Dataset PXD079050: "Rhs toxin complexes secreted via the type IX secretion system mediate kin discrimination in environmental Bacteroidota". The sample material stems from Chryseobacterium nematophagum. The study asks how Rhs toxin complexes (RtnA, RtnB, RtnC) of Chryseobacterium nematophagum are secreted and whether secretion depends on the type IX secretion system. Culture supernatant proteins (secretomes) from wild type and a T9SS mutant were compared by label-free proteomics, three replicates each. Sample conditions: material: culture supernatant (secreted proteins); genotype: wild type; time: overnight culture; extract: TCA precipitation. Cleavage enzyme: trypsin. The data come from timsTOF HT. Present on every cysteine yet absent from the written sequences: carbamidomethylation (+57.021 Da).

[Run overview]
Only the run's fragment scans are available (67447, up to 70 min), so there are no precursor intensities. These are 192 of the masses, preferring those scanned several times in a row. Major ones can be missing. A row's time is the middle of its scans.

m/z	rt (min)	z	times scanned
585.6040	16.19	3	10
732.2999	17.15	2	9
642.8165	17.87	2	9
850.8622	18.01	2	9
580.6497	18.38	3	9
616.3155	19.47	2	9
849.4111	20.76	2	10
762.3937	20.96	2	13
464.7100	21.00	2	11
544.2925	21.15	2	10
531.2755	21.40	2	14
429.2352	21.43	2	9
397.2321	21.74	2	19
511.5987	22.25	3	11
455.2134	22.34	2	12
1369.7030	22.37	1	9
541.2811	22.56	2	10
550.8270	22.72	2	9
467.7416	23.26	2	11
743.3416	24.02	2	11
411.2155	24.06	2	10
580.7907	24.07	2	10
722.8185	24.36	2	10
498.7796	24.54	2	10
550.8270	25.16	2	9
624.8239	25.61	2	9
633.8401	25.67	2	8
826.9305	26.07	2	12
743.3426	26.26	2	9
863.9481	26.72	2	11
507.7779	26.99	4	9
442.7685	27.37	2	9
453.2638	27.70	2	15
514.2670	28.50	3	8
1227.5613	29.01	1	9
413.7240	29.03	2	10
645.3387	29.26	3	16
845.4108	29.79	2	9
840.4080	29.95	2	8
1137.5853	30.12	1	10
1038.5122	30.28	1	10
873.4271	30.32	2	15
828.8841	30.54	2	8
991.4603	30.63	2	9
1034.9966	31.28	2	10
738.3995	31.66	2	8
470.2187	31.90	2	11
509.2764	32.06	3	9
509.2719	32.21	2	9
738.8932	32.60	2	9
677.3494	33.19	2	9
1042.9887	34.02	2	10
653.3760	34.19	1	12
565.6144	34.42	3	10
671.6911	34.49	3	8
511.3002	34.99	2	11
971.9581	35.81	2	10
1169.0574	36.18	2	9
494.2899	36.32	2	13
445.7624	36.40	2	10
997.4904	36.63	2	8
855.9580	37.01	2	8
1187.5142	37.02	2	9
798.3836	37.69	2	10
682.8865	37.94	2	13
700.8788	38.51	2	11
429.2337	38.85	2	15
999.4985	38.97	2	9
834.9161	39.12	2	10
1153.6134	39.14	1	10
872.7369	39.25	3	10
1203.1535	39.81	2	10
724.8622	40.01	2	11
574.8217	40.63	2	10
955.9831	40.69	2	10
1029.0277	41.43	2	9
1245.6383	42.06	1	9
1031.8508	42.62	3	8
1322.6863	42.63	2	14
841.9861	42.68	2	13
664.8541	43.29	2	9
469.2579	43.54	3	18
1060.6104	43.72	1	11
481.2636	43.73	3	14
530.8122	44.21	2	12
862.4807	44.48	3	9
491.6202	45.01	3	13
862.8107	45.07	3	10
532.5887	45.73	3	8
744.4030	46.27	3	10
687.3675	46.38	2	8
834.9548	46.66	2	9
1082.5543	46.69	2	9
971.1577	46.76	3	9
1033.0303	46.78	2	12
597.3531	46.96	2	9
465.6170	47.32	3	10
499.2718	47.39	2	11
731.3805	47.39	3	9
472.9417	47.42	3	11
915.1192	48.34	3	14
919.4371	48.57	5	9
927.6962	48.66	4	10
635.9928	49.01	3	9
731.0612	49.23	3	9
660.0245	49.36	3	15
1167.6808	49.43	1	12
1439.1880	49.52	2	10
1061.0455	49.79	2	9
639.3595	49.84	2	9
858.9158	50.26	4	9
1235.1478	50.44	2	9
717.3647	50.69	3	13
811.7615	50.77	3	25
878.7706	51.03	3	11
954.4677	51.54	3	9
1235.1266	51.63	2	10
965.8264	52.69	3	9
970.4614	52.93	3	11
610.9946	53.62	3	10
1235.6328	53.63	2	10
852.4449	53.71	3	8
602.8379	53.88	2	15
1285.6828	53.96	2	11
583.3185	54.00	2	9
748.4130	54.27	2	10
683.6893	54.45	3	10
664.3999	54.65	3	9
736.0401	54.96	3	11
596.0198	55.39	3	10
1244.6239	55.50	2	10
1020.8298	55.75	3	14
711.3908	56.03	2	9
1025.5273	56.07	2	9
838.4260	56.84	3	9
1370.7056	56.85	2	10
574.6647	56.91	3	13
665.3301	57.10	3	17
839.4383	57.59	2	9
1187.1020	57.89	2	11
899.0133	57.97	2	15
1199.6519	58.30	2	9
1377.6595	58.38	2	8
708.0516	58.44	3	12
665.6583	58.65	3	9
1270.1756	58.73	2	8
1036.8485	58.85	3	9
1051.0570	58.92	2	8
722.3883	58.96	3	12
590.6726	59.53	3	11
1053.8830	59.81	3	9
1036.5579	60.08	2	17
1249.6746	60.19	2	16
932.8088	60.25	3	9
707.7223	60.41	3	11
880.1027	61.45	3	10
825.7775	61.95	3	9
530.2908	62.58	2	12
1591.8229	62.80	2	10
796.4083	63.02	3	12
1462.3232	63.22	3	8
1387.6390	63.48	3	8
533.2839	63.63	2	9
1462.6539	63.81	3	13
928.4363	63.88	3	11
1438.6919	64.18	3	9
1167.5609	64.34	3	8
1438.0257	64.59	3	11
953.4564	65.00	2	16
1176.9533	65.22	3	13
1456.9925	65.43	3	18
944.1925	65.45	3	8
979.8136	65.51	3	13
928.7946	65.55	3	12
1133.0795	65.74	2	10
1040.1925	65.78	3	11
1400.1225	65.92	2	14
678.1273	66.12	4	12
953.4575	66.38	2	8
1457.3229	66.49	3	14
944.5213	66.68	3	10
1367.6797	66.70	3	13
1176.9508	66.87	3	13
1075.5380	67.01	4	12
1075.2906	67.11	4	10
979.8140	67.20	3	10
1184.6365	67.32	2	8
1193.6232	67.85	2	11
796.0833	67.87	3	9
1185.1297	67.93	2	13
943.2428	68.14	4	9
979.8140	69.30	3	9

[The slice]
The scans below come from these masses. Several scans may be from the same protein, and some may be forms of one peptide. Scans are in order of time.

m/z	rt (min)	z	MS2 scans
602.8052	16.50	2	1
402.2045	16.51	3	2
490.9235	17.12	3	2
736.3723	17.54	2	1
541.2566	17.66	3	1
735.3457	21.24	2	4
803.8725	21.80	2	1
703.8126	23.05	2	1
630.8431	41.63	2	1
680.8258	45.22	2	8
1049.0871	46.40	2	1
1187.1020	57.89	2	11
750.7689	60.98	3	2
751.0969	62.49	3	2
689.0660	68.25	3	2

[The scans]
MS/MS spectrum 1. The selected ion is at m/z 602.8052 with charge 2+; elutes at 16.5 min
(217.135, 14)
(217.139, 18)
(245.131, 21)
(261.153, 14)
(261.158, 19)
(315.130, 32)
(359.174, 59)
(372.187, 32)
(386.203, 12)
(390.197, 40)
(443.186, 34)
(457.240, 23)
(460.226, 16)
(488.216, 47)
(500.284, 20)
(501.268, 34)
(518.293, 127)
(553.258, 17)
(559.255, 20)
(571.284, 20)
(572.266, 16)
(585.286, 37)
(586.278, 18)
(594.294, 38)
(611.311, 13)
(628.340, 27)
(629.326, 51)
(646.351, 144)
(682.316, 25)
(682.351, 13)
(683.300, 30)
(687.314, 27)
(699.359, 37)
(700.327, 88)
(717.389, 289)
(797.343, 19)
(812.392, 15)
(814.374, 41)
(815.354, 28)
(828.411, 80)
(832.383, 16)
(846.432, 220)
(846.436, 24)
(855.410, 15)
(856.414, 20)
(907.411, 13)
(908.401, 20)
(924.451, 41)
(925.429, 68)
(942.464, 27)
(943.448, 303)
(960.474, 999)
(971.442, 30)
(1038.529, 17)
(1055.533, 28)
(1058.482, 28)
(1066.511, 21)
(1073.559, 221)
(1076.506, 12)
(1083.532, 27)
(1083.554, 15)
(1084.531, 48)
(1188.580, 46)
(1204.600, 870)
Rank 1: MINEAQKENK
ID confidence: confident, 99%
Other candidates: none found
From: Glycine zipper 2TM domain-containing protein (D1631_14620, A0A3M7LBG9)
Fragment annotation: 960.47 y(8), 1204.60 parent, 943.45 y(8)-17, 717.39 y(6), 1073.56 y(9), 846.43 y(7), 646.35 y(5), 518.29 y(4), 359.17 b(3), 629.33 y(5)-17, 488.22 b(4), 390.20 y(3), 594.29 parent-17^2, 501.27 y(4)-17, 443.19 internal NEAQ, 372.19 y(3)-18, 315.13 internal NEA, 628.34 y(5)-18, 942.46 y(8)-18, 687.31 b(6), 457.24 internal EAQK, 245.13 b(2), 500.28 y(4)-18, 559.26 b(5), 261.16 y(2), 460.23 a(4), 217.14 a(2), 386.20 internal QKE

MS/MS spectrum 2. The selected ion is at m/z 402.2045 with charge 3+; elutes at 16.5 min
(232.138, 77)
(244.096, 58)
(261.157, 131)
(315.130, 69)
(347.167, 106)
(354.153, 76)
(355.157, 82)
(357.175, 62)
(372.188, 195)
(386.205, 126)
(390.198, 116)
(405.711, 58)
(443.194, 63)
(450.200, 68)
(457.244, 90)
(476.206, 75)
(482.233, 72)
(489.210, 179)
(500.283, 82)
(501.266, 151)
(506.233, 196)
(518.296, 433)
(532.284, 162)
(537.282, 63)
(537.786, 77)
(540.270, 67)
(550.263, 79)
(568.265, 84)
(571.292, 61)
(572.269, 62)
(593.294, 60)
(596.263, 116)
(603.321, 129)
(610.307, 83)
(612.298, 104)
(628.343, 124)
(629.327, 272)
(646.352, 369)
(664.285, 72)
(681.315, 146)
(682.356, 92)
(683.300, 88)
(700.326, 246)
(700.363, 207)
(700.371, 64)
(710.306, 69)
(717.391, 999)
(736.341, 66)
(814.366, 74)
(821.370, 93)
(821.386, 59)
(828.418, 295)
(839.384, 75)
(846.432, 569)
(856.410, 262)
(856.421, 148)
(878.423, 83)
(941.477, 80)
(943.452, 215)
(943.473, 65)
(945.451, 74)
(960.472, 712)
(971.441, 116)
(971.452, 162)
Same neutral mass as scan 1, at another charge and at about the same time. Shared peaks include scan 1's y(2), y(3), y(4), y(5), y(6), y(7) and y(8).
Rank 1: MINEAQKENK
ID confidence: confident, 99%
Other candidates: none found
From: Glycine zipper 2TM domain-containing protein (D1631_14620, A0A3M7LBG9)
Fragment annotation: 717.39 y(6), 960.47 y(8), 846.43 y(7), 518.30 y(4), 646.35 y(5), 828.42 y(7)-18, 629.33 y(5)-17, 943.45 y(8)-17, 700.36 y(6)-17, 372.19 y(3)-18, 501.27 y(4)-17, 261.16 y(2), 386.21 internal QKE, 628.34 y(5)-18, 390.20 y(3), 457.24 internal EAQK, 500.28 y(4)-18, 537.79 y(9)^2 13C, 315.13 internal NEA, 537.28 y(9)^2, 357.18 internal INE

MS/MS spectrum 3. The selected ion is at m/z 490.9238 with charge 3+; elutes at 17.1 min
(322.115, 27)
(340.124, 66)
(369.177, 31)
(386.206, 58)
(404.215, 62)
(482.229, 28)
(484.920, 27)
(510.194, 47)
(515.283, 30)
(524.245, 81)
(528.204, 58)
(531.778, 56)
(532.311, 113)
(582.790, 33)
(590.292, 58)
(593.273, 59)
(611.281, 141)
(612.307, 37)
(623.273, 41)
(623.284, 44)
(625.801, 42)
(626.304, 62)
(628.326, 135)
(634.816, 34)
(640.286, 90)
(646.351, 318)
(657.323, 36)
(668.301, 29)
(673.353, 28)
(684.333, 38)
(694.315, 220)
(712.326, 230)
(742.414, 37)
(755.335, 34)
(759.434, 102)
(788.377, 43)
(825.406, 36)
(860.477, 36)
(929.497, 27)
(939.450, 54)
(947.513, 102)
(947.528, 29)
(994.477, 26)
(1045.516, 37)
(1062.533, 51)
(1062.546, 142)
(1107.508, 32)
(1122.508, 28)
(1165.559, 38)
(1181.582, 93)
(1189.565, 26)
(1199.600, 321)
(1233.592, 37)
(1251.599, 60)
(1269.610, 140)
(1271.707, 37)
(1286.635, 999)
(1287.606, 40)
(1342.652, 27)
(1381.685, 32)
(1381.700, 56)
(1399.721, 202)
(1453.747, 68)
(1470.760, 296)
Rank 1: ALSHDSTLNKEQK
ID confidence: confident, 99%
Other candidates: none found
From: MotA/TolQ/ExbB proton channel family protein (D1632_17615, A0A3M7L9H4)
Fragment annotation: 1286.64 y(11), 1199.60 y(10), 646.35 y(5), 1470.76 parent, 712.33 b(7), 694.32 b(7)-18, 1399.72 y(12), 1062.55 y(9), 611.28 b(6), 1269.61 y(11)-17, 532.31 y(4), 759.43 y(6), 947.51 y(8), 1181.58 y(10)-18, 524.25 b(5), 340.12 internal SHD, 404.22 y(3), 593.27 b(6)-18, 590.29 b(11)-17^2, 386.21 y(3)-18, 531.78 y(9)^2, 1381.70 y(12)-18, 939.45 b(9), 684.33 a(7), 742.41 y(6)-17, 1045.52 y(9)-17, 825.41 b(8), 860.48 y(7), 634.82 y(11)-18^2, 515.28 y(4)-17, 929.50 y(8)-18, 322.12 internal SHD-18, 484.92 parent-18^3

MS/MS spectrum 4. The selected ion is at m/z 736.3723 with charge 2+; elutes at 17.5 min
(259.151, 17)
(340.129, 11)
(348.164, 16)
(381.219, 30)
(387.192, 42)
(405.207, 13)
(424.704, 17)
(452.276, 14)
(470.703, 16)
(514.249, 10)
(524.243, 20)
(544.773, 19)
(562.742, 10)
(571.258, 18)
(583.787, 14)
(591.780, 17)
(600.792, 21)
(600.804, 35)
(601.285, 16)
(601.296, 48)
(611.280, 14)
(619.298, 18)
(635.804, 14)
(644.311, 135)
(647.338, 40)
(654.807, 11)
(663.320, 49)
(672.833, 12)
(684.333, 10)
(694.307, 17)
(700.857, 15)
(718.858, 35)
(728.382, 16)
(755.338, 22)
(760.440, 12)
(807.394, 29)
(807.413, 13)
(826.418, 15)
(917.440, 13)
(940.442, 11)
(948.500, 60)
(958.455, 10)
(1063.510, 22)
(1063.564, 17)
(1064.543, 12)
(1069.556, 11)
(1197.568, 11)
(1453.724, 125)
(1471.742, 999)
Relative to scan 3, this peptide measures about 0.98 Da heavier. The peaks in common include that scan's b(5) and b(6). Shifted by that mass: scan 3's b(9) to 940.44, y(5) to 647.34, y(8) to 948.50, y(9) to 1063.51.
Rank 1: ALSHDSTLN(deam)KEQK
ID confidence: probable, 95%
Other candidates: none found
From: MotA/TolQ/ExbB proton channel family protein (D1632_17615, A0A3M7L9H4)
Fragment annotation: 1471.74 parent, 644.31 y(11)^2, 948.50 y(8), 663.32 b(12)^2, 387.19 y(3)-17, 647.34 y(5), 807.39 b(8)-18, 1063.51 y(9), 600.79 y(10)^2, 524.24 b(5), 591.78 y(10)-18^2, 694.31 b(7)-18, 700.86 y(12)^2, 635.80 y(11)-17^2, 611.28 b(6), 940.44 b(9), 1197.57 b(11), 654.81 b(12)-17^2

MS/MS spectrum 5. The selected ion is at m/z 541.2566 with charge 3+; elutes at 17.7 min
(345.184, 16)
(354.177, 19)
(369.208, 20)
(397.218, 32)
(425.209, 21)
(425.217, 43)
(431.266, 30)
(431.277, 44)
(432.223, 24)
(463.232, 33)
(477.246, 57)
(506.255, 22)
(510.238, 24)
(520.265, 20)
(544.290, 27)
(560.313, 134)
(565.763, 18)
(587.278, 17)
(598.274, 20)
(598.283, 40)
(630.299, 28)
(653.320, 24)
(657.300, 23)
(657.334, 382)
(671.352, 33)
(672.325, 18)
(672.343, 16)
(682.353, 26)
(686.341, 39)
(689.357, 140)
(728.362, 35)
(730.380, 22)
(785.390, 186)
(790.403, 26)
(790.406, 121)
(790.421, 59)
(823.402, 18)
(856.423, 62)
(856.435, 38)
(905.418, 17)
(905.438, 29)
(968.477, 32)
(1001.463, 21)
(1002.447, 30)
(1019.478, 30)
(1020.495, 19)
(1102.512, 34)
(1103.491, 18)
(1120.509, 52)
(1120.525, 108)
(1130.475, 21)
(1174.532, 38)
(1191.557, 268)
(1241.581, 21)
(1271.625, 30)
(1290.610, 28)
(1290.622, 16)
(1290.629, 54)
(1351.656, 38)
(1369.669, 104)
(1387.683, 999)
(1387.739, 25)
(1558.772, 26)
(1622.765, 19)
Rank 1: SM(ox)PVATNDTEEGRAK
ID confidence: confident, 99%
Other candidates: none found
From: Glycine zipper 2TM domain-containing protein (D1631_14620, A0A3M7LBG9)
Fragment annotation: 1387.68 y(13), 1191.56 y(11), 689.36 y(6), 560.31 y(5), 790.41 y(7), 1120.53 y(10), 1369.67 y(13)-18, 1290.63 y(12), 431.28 y(4), 598.28 internal PVATND, 1174.53 y(11)-17, 1102.51 y(10)-18, 463.23 y(13)^3, 671.35 y(6)-18, 1002.45 y(9)-17, 1019.48 y(9), 905.44 y(8), 510.24 y(9)^2, 1001.46 y(9)-18, 1103.49 y(10)-17, 672.33 y(6)-17, 587.28 y(11)-18^2, 345.18 y(6)^2

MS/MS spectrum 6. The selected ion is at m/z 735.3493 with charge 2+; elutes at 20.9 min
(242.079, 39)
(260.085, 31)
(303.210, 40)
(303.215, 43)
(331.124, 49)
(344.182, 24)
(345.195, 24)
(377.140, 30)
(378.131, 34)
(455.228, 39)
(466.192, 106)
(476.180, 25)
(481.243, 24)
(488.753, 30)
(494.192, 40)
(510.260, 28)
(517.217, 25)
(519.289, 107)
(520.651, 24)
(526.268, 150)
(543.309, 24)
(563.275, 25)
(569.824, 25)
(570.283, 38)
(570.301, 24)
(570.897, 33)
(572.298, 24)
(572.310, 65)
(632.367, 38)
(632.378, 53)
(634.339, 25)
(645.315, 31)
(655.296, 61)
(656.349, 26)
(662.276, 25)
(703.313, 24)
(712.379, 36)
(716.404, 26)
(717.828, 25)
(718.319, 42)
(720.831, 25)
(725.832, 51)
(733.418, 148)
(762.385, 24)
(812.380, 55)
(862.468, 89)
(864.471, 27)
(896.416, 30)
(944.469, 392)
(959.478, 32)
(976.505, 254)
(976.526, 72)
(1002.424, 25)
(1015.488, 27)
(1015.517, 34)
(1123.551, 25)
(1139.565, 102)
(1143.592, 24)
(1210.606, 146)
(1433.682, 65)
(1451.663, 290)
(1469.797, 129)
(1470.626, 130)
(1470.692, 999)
Rank 1: GSDAYNQ(deam)TLSEKR
ID confidence: confident, 99%
Other candidates: none found
From: Glycine zipper 2TM domain-containing protein (D1631_14620, A0A3M7LBG9)
Fragment annotation: 976.51 y(8), 733.42 y(6), 1210.61 y(10), 519.29 y(4), 466.19 a(5), 1139.57 y(9), 862.47 y(7), 632.38 y(5), 331.12 b(4), 303.22 y(2), 494.19 b(5), 242.08 b(3)-18, 570.28 y(9)^2, 959.48 y(8)-17, 260.09 b(3), 488.75 y(8)^2, 716.40 y(6)-17, 476.18 b(5)-18, 344.18 internal Q(deam)TL

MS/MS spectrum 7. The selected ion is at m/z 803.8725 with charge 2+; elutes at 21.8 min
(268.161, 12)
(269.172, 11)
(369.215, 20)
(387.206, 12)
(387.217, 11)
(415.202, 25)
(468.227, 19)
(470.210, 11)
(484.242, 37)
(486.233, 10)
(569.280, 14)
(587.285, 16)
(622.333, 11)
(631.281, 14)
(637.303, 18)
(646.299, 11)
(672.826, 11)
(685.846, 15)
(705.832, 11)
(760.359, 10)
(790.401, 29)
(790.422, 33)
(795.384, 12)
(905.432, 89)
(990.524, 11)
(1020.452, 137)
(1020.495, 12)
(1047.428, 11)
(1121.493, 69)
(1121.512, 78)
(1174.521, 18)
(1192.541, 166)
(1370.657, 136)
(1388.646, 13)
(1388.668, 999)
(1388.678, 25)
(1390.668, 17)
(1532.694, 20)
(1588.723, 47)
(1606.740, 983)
Rank 1: SMPVATN(deam)DTEEGRAK
ID confidence: confident, 99%
Other candidates: none found
From: Glycine zipper 2TM domain-containing protein (D1631_14620, A0A3M7LBG9)
Fragment annotation: 1388.67 y(13), 1606.74 parent, 1192.54 y(11), 1020.45 y(9), 1370.66 y(13)-18, 905.43 y(8), 1121.51 y(10), 484.24 internal PVATN(deam), 790.40 y(7), 415.20 b(4), 369.22 internal PVAT, 468.23 b(5)-18, 1174.52 y(11)-18, 637.30 y(12)-18^2, 587.29 b(6), 569.28 b(6)-18, 387.21 a(4), 646.30 y(12)^2, 1047.43 b(10), 486.23 b(5), 760.36 y(14)^2

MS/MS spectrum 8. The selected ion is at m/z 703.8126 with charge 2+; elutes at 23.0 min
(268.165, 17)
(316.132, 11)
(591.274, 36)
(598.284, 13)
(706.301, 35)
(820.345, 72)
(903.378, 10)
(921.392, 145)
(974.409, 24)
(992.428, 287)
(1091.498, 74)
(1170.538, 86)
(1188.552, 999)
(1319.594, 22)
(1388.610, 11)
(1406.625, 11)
Against scan 7, this peptide measures about 200.12 Da lighter. Moved by the same mass: that scan's y(9) to 820.35 (y(7) here), y(10) to 921.39 (y(8) here), y(11) to 992.43 (y(9) here), y(13) to 1188.55 (y(11) here).
Rank 1: SMPVATNDTEEGR
ID confidence: confident, 99%
Other candidates: none found
From: Glycine zipper 2TM domain-containing protein (D1631_14620, A0A3M7LBG9)
Fragment annotation: 1188.55 y(11), 992.43 y(9), 921.39 y(8), 1170.54 y(11)-18, 1091.50 y(10), 820.35 y(7), 591.27 y(5), 706.30 y(6), 1319.59 y(12), 268.17 internal PVA, 598.28 internal PVATND, 1406.63 parent, 316.13 b(3), 903.38 y(8)-18

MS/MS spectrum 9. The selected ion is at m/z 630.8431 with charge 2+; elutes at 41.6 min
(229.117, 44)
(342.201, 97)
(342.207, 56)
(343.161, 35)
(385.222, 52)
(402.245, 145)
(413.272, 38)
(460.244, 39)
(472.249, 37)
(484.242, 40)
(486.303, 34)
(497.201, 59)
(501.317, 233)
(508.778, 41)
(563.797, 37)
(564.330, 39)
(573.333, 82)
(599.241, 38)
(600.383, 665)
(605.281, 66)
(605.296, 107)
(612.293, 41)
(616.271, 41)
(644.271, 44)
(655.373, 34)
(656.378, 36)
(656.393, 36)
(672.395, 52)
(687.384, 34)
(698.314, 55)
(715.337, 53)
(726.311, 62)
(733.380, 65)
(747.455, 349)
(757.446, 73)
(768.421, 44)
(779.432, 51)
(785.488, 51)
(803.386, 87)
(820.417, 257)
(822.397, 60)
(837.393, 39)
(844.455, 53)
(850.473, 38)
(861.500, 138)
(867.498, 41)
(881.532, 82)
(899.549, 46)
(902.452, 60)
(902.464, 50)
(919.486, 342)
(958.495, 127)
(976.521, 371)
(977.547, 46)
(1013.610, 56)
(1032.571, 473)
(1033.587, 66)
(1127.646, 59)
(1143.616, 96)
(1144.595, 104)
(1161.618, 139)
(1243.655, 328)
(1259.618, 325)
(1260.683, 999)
Rank 1: GNLDNFVVQVR
ID confidence: confident, 99%
Other candidates: none found
From: MotA/TolQ/ExbB proton channel family protein (D1632_17615, A0A3M7L9H4)
Fragment annotation: 600.38 y(5), 976.52 y(8), 747.46 y(6), 501.32 y(4), 402.25 y(3), 861.50 y(7), 497.20 b(5)-17, 844.46 y(7)-17, 385.22 y(3)-17, 644.27 b(6)-17, 343.16 internal NLD

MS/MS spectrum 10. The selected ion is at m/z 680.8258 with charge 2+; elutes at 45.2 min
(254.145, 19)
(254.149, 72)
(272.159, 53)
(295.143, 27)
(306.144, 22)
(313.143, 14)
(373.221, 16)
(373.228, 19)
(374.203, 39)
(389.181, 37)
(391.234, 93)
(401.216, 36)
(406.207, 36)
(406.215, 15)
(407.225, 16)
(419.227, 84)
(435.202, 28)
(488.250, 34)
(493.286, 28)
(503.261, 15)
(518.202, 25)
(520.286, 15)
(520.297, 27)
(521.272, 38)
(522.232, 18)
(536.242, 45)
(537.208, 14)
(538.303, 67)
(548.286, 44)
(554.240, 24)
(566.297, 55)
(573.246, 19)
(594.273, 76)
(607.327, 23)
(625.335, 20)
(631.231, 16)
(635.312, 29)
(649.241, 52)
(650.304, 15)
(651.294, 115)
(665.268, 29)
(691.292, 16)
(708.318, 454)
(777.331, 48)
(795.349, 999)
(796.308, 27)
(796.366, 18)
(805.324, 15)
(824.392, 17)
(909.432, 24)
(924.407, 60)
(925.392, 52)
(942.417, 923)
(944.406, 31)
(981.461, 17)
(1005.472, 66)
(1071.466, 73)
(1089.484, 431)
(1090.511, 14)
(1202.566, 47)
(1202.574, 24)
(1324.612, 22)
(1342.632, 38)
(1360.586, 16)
Rank 1: GTLFFSGGGMQMK
ID confidence: confident, 99%
Other candidates: none found
From: T9SS C-terminal target domain-containing protein (D1632_04700, A0A3M7LCL1)
Fragment annotation: 795.35 y(8), 942.42 y(9), 708.32 y(7), 1089.48 y(10), 651.29 y(6), 391.23 a(4), 419.23 b(4), 594.27 y(5), 1071.47 y(10)-18, 254.15 b(3)-18, 538.30 a(5), 924.41 y(9)-18, 566.30 b(5), 272.16 b(3), 925.39 y(9)-17, 777.33 y(8)-18, 1202.57 y(11), 536.24 y(10)-18^2, 548.29 b(5)-18, 389.18 y(3)-17, 401.22 b(4)-18, 635.31 b(6)-18, 295.14 internal FF, 824.39 b(9), 691.29 y(7)-17, 406.22 y(3)

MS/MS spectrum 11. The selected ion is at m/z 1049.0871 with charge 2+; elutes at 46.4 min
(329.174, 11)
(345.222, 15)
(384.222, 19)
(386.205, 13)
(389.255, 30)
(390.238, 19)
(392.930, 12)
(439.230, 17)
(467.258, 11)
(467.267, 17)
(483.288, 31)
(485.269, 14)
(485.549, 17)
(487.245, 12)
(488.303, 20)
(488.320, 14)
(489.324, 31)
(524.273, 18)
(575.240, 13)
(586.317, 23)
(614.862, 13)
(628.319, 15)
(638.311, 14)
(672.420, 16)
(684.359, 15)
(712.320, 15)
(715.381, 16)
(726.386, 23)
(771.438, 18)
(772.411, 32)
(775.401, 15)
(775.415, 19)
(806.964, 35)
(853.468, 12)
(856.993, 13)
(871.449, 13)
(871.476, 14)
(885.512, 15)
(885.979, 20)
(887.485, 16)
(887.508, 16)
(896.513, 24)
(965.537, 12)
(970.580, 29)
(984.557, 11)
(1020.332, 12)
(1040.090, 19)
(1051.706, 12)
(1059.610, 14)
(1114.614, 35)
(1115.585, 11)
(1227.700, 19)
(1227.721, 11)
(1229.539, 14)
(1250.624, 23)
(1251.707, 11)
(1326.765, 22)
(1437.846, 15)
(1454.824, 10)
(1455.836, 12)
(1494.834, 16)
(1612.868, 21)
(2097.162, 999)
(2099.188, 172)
Rank 1: GTAVGVASGAVIGGILGNN(deam)VGKGK
ID confidence: likely, 75%
Other candidates: GTAVGVASGAVIGGILGN(deam)NVGKGK (unlikely, 10%)
From: Glycine zipper 2TM domain-containing protein (D1631_14620, A0A3M7LBG9)
Fragment annotation (top candidate): 2097.16 parent, 806.96 y(18)^2, 1114.61 y(12), 389.26 y(4), 586.32 y(6)-17, 1326.77 y(14), 1227.70 y(13), 1040.09 parent-18^2, 771.44 y(17)^2, 887.49 y(9), 1494.83 b(18), 485.27 b(6), 488.32 y(5), 386.21 b(5), 965.54 b(12)-18, 1455.84 y(16) 13C, 467.26 b(6)-18, 1454.82 y(16)

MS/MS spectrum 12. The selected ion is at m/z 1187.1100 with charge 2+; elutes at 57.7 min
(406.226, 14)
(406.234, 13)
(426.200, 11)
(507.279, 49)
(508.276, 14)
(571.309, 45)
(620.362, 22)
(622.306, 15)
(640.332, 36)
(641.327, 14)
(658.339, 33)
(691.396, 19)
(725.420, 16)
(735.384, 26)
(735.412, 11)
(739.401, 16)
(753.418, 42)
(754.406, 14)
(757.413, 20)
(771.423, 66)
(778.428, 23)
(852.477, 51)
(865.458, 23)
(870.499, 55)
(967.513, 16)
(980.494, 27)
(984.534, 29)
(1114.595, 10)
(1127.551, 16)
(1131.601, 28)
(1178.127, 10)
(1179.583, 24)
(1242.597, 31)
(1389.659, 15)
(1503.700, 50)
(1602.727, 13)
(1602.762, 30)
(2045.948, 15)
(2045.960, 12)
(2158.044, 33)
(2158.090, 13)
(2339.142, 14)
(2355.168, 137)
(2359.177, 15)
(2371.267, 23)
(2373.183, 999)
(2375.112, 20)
Rank 1: ITLNESIVNFDFDSSALTSTAK
ID confidence: probable, 90%
Other candidates: none found
From: Glycine zipper 2TM domain-containing protein (D1631_14620, A0A3M7LBG9)
Fragment annotation: 2373.18 parent, 771.42 b(7), 870.50 b(8), 852.48 b(8)-18, 1503.70 y(14), 507.28 y(5), 571.31 b(5), 753.42 b(7)-18, 640.33 b(6)-18, 658.34 b(6), 1242.60 y(12), 1602.76 y(15), 984.53 b(9), 1131.60 b(10), 980.49 y(10), 778.43 y(8), 865.46 y(9), 620.36 y(6), 691.40 y(7), 1127.55 y(11), 967.51 b(9)-17, 1389.66 y(13), 754.41 b(7)-17, 406.23 y(4), 2045.96 y(19), 1114.60 b(10)-17

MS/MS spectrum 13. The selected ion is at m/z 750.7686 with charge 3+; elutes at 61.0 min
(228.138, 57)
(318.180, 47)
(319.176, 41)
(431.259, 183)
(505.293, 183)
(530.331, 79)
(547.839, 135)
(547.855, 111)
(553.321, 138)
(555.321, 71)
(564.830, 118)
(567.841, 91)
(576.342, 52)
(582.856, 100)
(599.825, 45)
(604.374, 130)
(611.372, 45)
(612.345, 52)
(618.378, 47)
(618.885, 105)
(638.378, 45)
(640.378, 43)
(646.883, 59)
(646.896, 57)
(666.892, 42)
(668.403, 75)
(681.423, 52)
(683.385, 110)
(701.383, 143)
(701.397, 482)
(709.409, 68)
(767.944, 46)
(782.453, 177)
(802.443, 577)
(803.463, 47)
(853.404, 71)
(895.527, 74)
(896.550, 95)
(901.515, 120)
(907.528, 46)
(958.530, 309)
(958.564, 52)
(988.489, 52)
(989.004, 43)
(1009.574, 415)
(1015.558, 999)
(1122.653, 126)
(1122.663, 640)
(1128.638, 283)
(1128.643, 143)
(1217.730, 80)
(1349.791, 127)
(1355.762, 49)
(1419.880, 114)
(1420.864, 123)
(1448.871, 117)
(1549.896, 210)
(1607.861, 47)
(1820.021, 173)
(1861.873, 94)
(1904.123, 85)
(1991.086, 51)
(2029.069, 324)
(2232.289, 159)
Rank 1: GKNAALGAVLGGIIGGVTGNVIGNK
ID confidence: confident, 99%
Other candidates: none found
From: Glycine zipper 2TM domain-containing protein (D1631_14620, A0A3M7LBG9)
Fragment annotation: 1015.56 y(11), 1122.66 b(13), 802.44 y(8), 701.40 y(7), 1009.57 b(12), 958.53 y(10), 1128.64 y(12), 1549.90 b(18), 431.26 y(4), 505.29 b(12)^2, 782.45 b(9), 1820.02 b(21), 553.32 b(13)-17^2, 1349.79 b(16), 1420.86 a(17), 901.52 y(9), 564.83 y(12)^2, 1448.87 b(17), 683.39 b(8), 1217.73 b(14)-18, 530.33 y(5), 895.53 b(10), 555.32 b(6), 646.88 b(15)^2, 958.56 b(22)-17^2, 612.35 b(7), 1355.76 y(15), 318.18 y(3), 618.38 b(14)^2, 638.38 b(15)-17^2, 666.89 b(16)-17^2

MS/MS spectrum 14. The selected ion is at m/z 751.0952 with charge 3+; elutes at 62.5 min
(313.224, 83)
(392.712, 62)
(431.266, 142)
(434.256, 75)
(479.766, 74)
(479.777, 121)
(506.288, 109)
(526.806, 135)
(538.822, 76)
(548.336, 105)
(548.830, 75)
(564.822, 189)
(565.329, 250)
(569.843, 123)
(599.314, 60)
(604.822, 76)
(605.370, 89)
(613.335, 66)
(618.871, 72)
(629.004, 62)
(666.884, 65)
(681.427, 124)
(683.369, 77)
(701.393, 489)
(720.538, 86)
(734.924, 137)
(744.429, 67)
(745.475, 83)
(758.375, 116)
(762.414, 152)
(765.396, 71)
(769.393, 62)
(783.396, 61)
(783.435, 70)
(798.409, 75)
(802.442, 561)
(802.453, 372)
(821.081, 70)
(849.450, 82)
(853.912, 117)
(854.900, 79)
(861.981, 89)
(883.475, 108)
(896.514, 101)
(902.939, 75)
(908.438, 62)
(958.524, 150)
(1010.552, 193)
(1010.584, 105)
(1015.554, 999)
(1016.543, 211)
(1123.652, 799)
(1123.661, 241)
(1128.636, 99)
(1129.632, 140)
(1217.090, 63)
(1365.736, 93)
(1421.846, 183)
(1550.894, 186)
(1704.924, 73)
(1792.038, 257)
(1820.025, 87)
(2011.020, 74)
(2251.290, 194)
Against scan 13, the neutral mass is about 0.98 Da heavier. Recurring here: scan 13's y(4), y(7), y(8), y(10), y(11), y(12) and y(12)^2. Moved by the same mass: scan 13's b(7) to 613.34, b(9) to 783.44, b(10) to 896.51, b(12) to 1010.55, b(13) to 1123.65.
Rank 1: GKN(deam)AALGAVLGGIIGGVTGNVIGNK
ID confidence: likely, 80%
Other candidates: none found
From: Glycine zipper 2TM domain-containing protein (D1631_14620, A0A3M7LBG9), if the peptide is right
Fragment annotation: 1015.55 y(11), 1123.65 b(13), 802.44 y(8), 701.39 y(7), 1792.04 y(20)-17, 565.33 y(12)^2 13C, 2251.29 parent, 1010.55 b(12), 564.82 y(12)^2, 1550.89 b(18), 958.52 y(10), 431.27 y(4), 734.92 y(16)^2, 896.51 b(10), 1128.64 y(12), 479.77 y(10)^2, 1704.92 b(20)-17, 618.87 b(14)^2, 783.44 b(9), 613.34 b(7), 666.88 b(16)-18^2, 392.71 y(8)-18^2

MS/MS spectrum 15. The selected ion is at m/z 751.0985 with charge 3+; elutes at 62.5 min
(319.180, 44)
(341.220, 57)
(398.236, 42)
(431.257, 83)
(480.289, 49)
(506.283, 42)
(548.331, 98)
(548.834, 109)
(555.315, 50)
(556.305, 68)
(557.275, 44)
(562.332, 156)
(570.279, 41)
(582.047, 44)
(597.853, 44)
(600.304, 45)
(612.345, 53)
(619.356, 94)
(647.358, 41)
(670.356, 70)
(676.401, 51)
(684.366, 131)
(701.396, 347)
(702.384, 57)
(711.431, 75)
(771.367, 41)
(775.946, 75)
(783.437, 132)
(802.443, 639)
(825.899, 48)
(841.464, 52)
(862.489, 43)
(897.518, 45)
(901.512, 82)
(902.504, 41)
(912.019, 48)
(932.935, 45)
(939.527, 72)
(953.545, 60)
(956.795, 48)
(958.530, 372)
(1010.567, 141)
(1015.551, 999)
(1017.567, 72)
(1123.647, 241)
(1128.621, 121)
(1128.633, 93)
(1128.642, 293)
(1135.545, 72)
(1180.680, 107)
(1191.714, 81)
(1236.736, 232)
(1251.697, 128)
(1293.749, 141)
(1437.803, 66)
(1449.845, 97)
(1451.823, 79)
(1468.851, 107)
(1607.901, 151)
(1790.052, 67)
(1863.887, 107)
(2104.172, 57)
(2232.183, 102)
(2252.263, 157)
Against scan 13, this peptide measures about 0.99 Da heavier. The peaks in common include that scan's y(4), y(7), y(8), y(9), y(10), y(11) and y(12). Moved by the same mass: that scan's b(6) to 556.31, b(8) to 684.37, b(9) to 783.44, b(12) to 1010.57, b(13) to 1123.65.
Rank 1: GKN(deam)AALGAVLGGIIGGVTGNVIGNK
ID confidence: likely, 80%
Other candidates: none found
From: Glycine zipper 2TM domain-containing protein (D1631_14620, A0A3M7LBG9), if the peptide is right
Fragment annotation: 1015.55 y(11), 802.44 y(8), 958.53 y(10), 701.40 y(7), 1123.65 b(13), 1236.74 b(14), 562.33 b(13)^2, 1607.90 b(19), 1010.57 b(12), 1293.75 b(15), 783.44 b(9), 684.37 b(8), 1468.85 y(16), 1449.85 b(17), 1128.63 y(12), 431.26 y(4), 901.51 y(9), 1451.82 y(16)-17, 775.95 b(18)^2, 556.31 b(6), 953.55 b(11), 341.22 internal LGAV, 902.50 b(21)-17^2

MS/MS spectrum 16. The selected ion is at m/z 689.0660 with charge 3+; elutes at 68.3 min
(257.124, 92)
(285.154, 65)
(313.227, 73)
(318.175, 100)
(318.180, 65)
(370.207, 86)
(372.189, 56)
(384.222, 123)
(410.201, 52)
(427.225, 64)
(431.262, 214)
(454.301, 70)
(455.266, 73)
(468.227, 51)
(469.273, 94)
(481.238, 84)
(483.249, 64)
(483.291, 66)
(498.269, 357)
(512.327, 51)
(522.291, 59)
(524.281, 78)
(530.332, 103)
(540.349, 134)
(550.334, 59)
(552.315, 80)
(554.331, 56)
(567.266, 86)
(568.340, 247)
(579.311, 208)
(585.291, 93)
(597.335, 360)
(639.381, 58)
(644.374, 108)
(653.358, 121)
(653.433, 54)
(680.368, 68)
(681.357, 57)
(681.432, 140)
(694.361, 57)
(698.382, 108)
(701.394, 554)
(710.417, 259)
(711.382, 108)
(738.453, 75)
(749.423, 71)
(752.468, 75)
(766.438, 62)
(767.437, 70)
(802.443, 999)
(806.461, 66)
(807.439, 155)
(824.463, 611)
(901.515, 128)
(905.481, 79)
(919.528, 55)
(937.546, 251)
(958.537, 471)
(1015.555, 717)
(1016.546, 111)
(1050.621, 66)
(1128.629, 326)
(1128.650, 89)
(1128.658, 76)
Relative to scan 13, the neutral mass is about 185.11 Da lighter. The peaks in common include that scan's y(4), y(5), y(7), y(8), y(9), y(10), y(11) and y(12). Shifted by that mass: scan 13's b(6) to 370.21 (b(4) here), b(8) to 498.27 (b(6) here), b(9) to 597.34 (b(7) here), b(10) to 710.42 (b(8) here), b(12) to 824.46 (b(10) here).
Rank 1: NAALGAVLGGIIGGVTGNVIGNK
ID confidence: confident, 99%
Other candidates: none found
From: Glycine zipper 2TM domain-containing protein (D1631_14620, A0A3M7LBG9)
Fragment annotation: 802.44 y(8), 1015.56 y(11), 824.46 b(10), 701.39 y(7), 958.54 y(10), 597.34 b(7), 498.27 b(6), 1128.63 y(12), 710.42 b(8), 937.55 b(11), 431.26 y(4), 807.44 b(10)-17, 901.52 y(9), 384.22 internal GNVI, 644.37 y(6), 530.33 y(5), 318.18 y(3), 257.12 b(3), 370.21 b(4), 481.24 b(6)-17, 749.42 b(9)-18, 767.44 b(9), 1050.62 b(12), 806.46 b(10)-18, 285.15 internal IGN, 427.23 b(5), 372.19 internal VTGN, 919.53 b(11)-18, 410.20 b(5)-17

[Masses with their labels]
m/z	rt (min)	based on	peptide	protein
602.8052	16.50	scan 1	MINEAQKENK	Glycine zipper 2TM domain-containing protein (A0A3M7LBG9)
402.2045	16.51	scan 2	MINEAQKENK	Glycine zipper 2TM domain-containing protein (A0A3M7LBG9)
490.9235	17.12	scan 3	ALSHDSTLNKEQK	MotA/TolQ/ExbB proton channel family protein (A0A3M7L9H4)
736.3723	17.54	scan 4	ALSHDSTLN(deam)KEQK	MotA/TolQ/ExbB proton channel family protein (A0A3M7L9H4)
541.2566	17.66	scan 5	SM(ox)PVATNDTEEGRAK	Glycine zipper 2TM domain-containing protein (A0A3M7LBG9)
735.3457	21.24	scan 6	GSDAYNQ(deam)TLSEKR	Glycine zipper 2TM domain-containing protein (A0A3M7LBG9)
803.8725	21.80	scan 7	SMPVATN(deam)DTEEGRAK	Glycine zipper 2TM domain-containing protein (A0A3M7LBG9)
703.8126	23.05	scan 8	SMPVATNDTEEGR	Glycine zipper 2TM domain-containing protein (A0A3M7LBG9)
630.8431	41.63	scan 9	GNLDNFVVQVR	MotA/TolQ/ExbB proton channel family protein (A0A3M7L9H4)
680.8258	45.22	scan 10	GTLFFSGGGMQMK	T9SS C-terminal target domain-containing protein (A0A3M7LCL1)
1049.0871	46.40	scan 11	GTAVGVASGAVIGGILGNN(deam)VGKGK (site uncertain)	Glycine zipper 2TM domain-containing protein (A0A3M7LBG9)
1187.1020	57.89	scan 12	ITLNESIVNFDFDSSALTSTAK	Glycine zipper 2TM domain-containing protein (A0A3M7LBG9)
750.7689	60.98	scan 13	GKNAALGAVLGGIIGGVTGNVIGNK	Glycine zipper 2TM domain-containing protein (A0A3M7LBG9)
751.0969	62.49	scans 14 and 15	GKN(deam)AALGAVLGGIIGGVTGNVIGNK (uncertain)	Glycine zipper 2TM domain-containing protein (A0A3M7LBG9), if the peptide is right
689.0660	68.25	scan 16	NAALGAVLGGIIGGVTGNVIGNK	Glycine zipper 2TM domain-containing protein (A0A3M7LBG9)

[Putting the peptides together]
- Scans 1, 2, 5, 6, 7, 8, 11, 12, 13 and 16: 8 peptides of Glycine zipper 2TM domain-containing protein (D1631_14620, A0A3M7LBG9). These scans cover residues 34-80, 106-127, 155-167, 193-207 and 221-230 of its 230 residues. Scans 14 and 15 may belong here too.
- Scans 3, 4 and 9: 2 peptides of MotA/TolQ/ExbB proton channel family protein (D1632_17615, A0A3M7L9H4). These scans cover residues 112-122 and 157-169 of its 287 residues.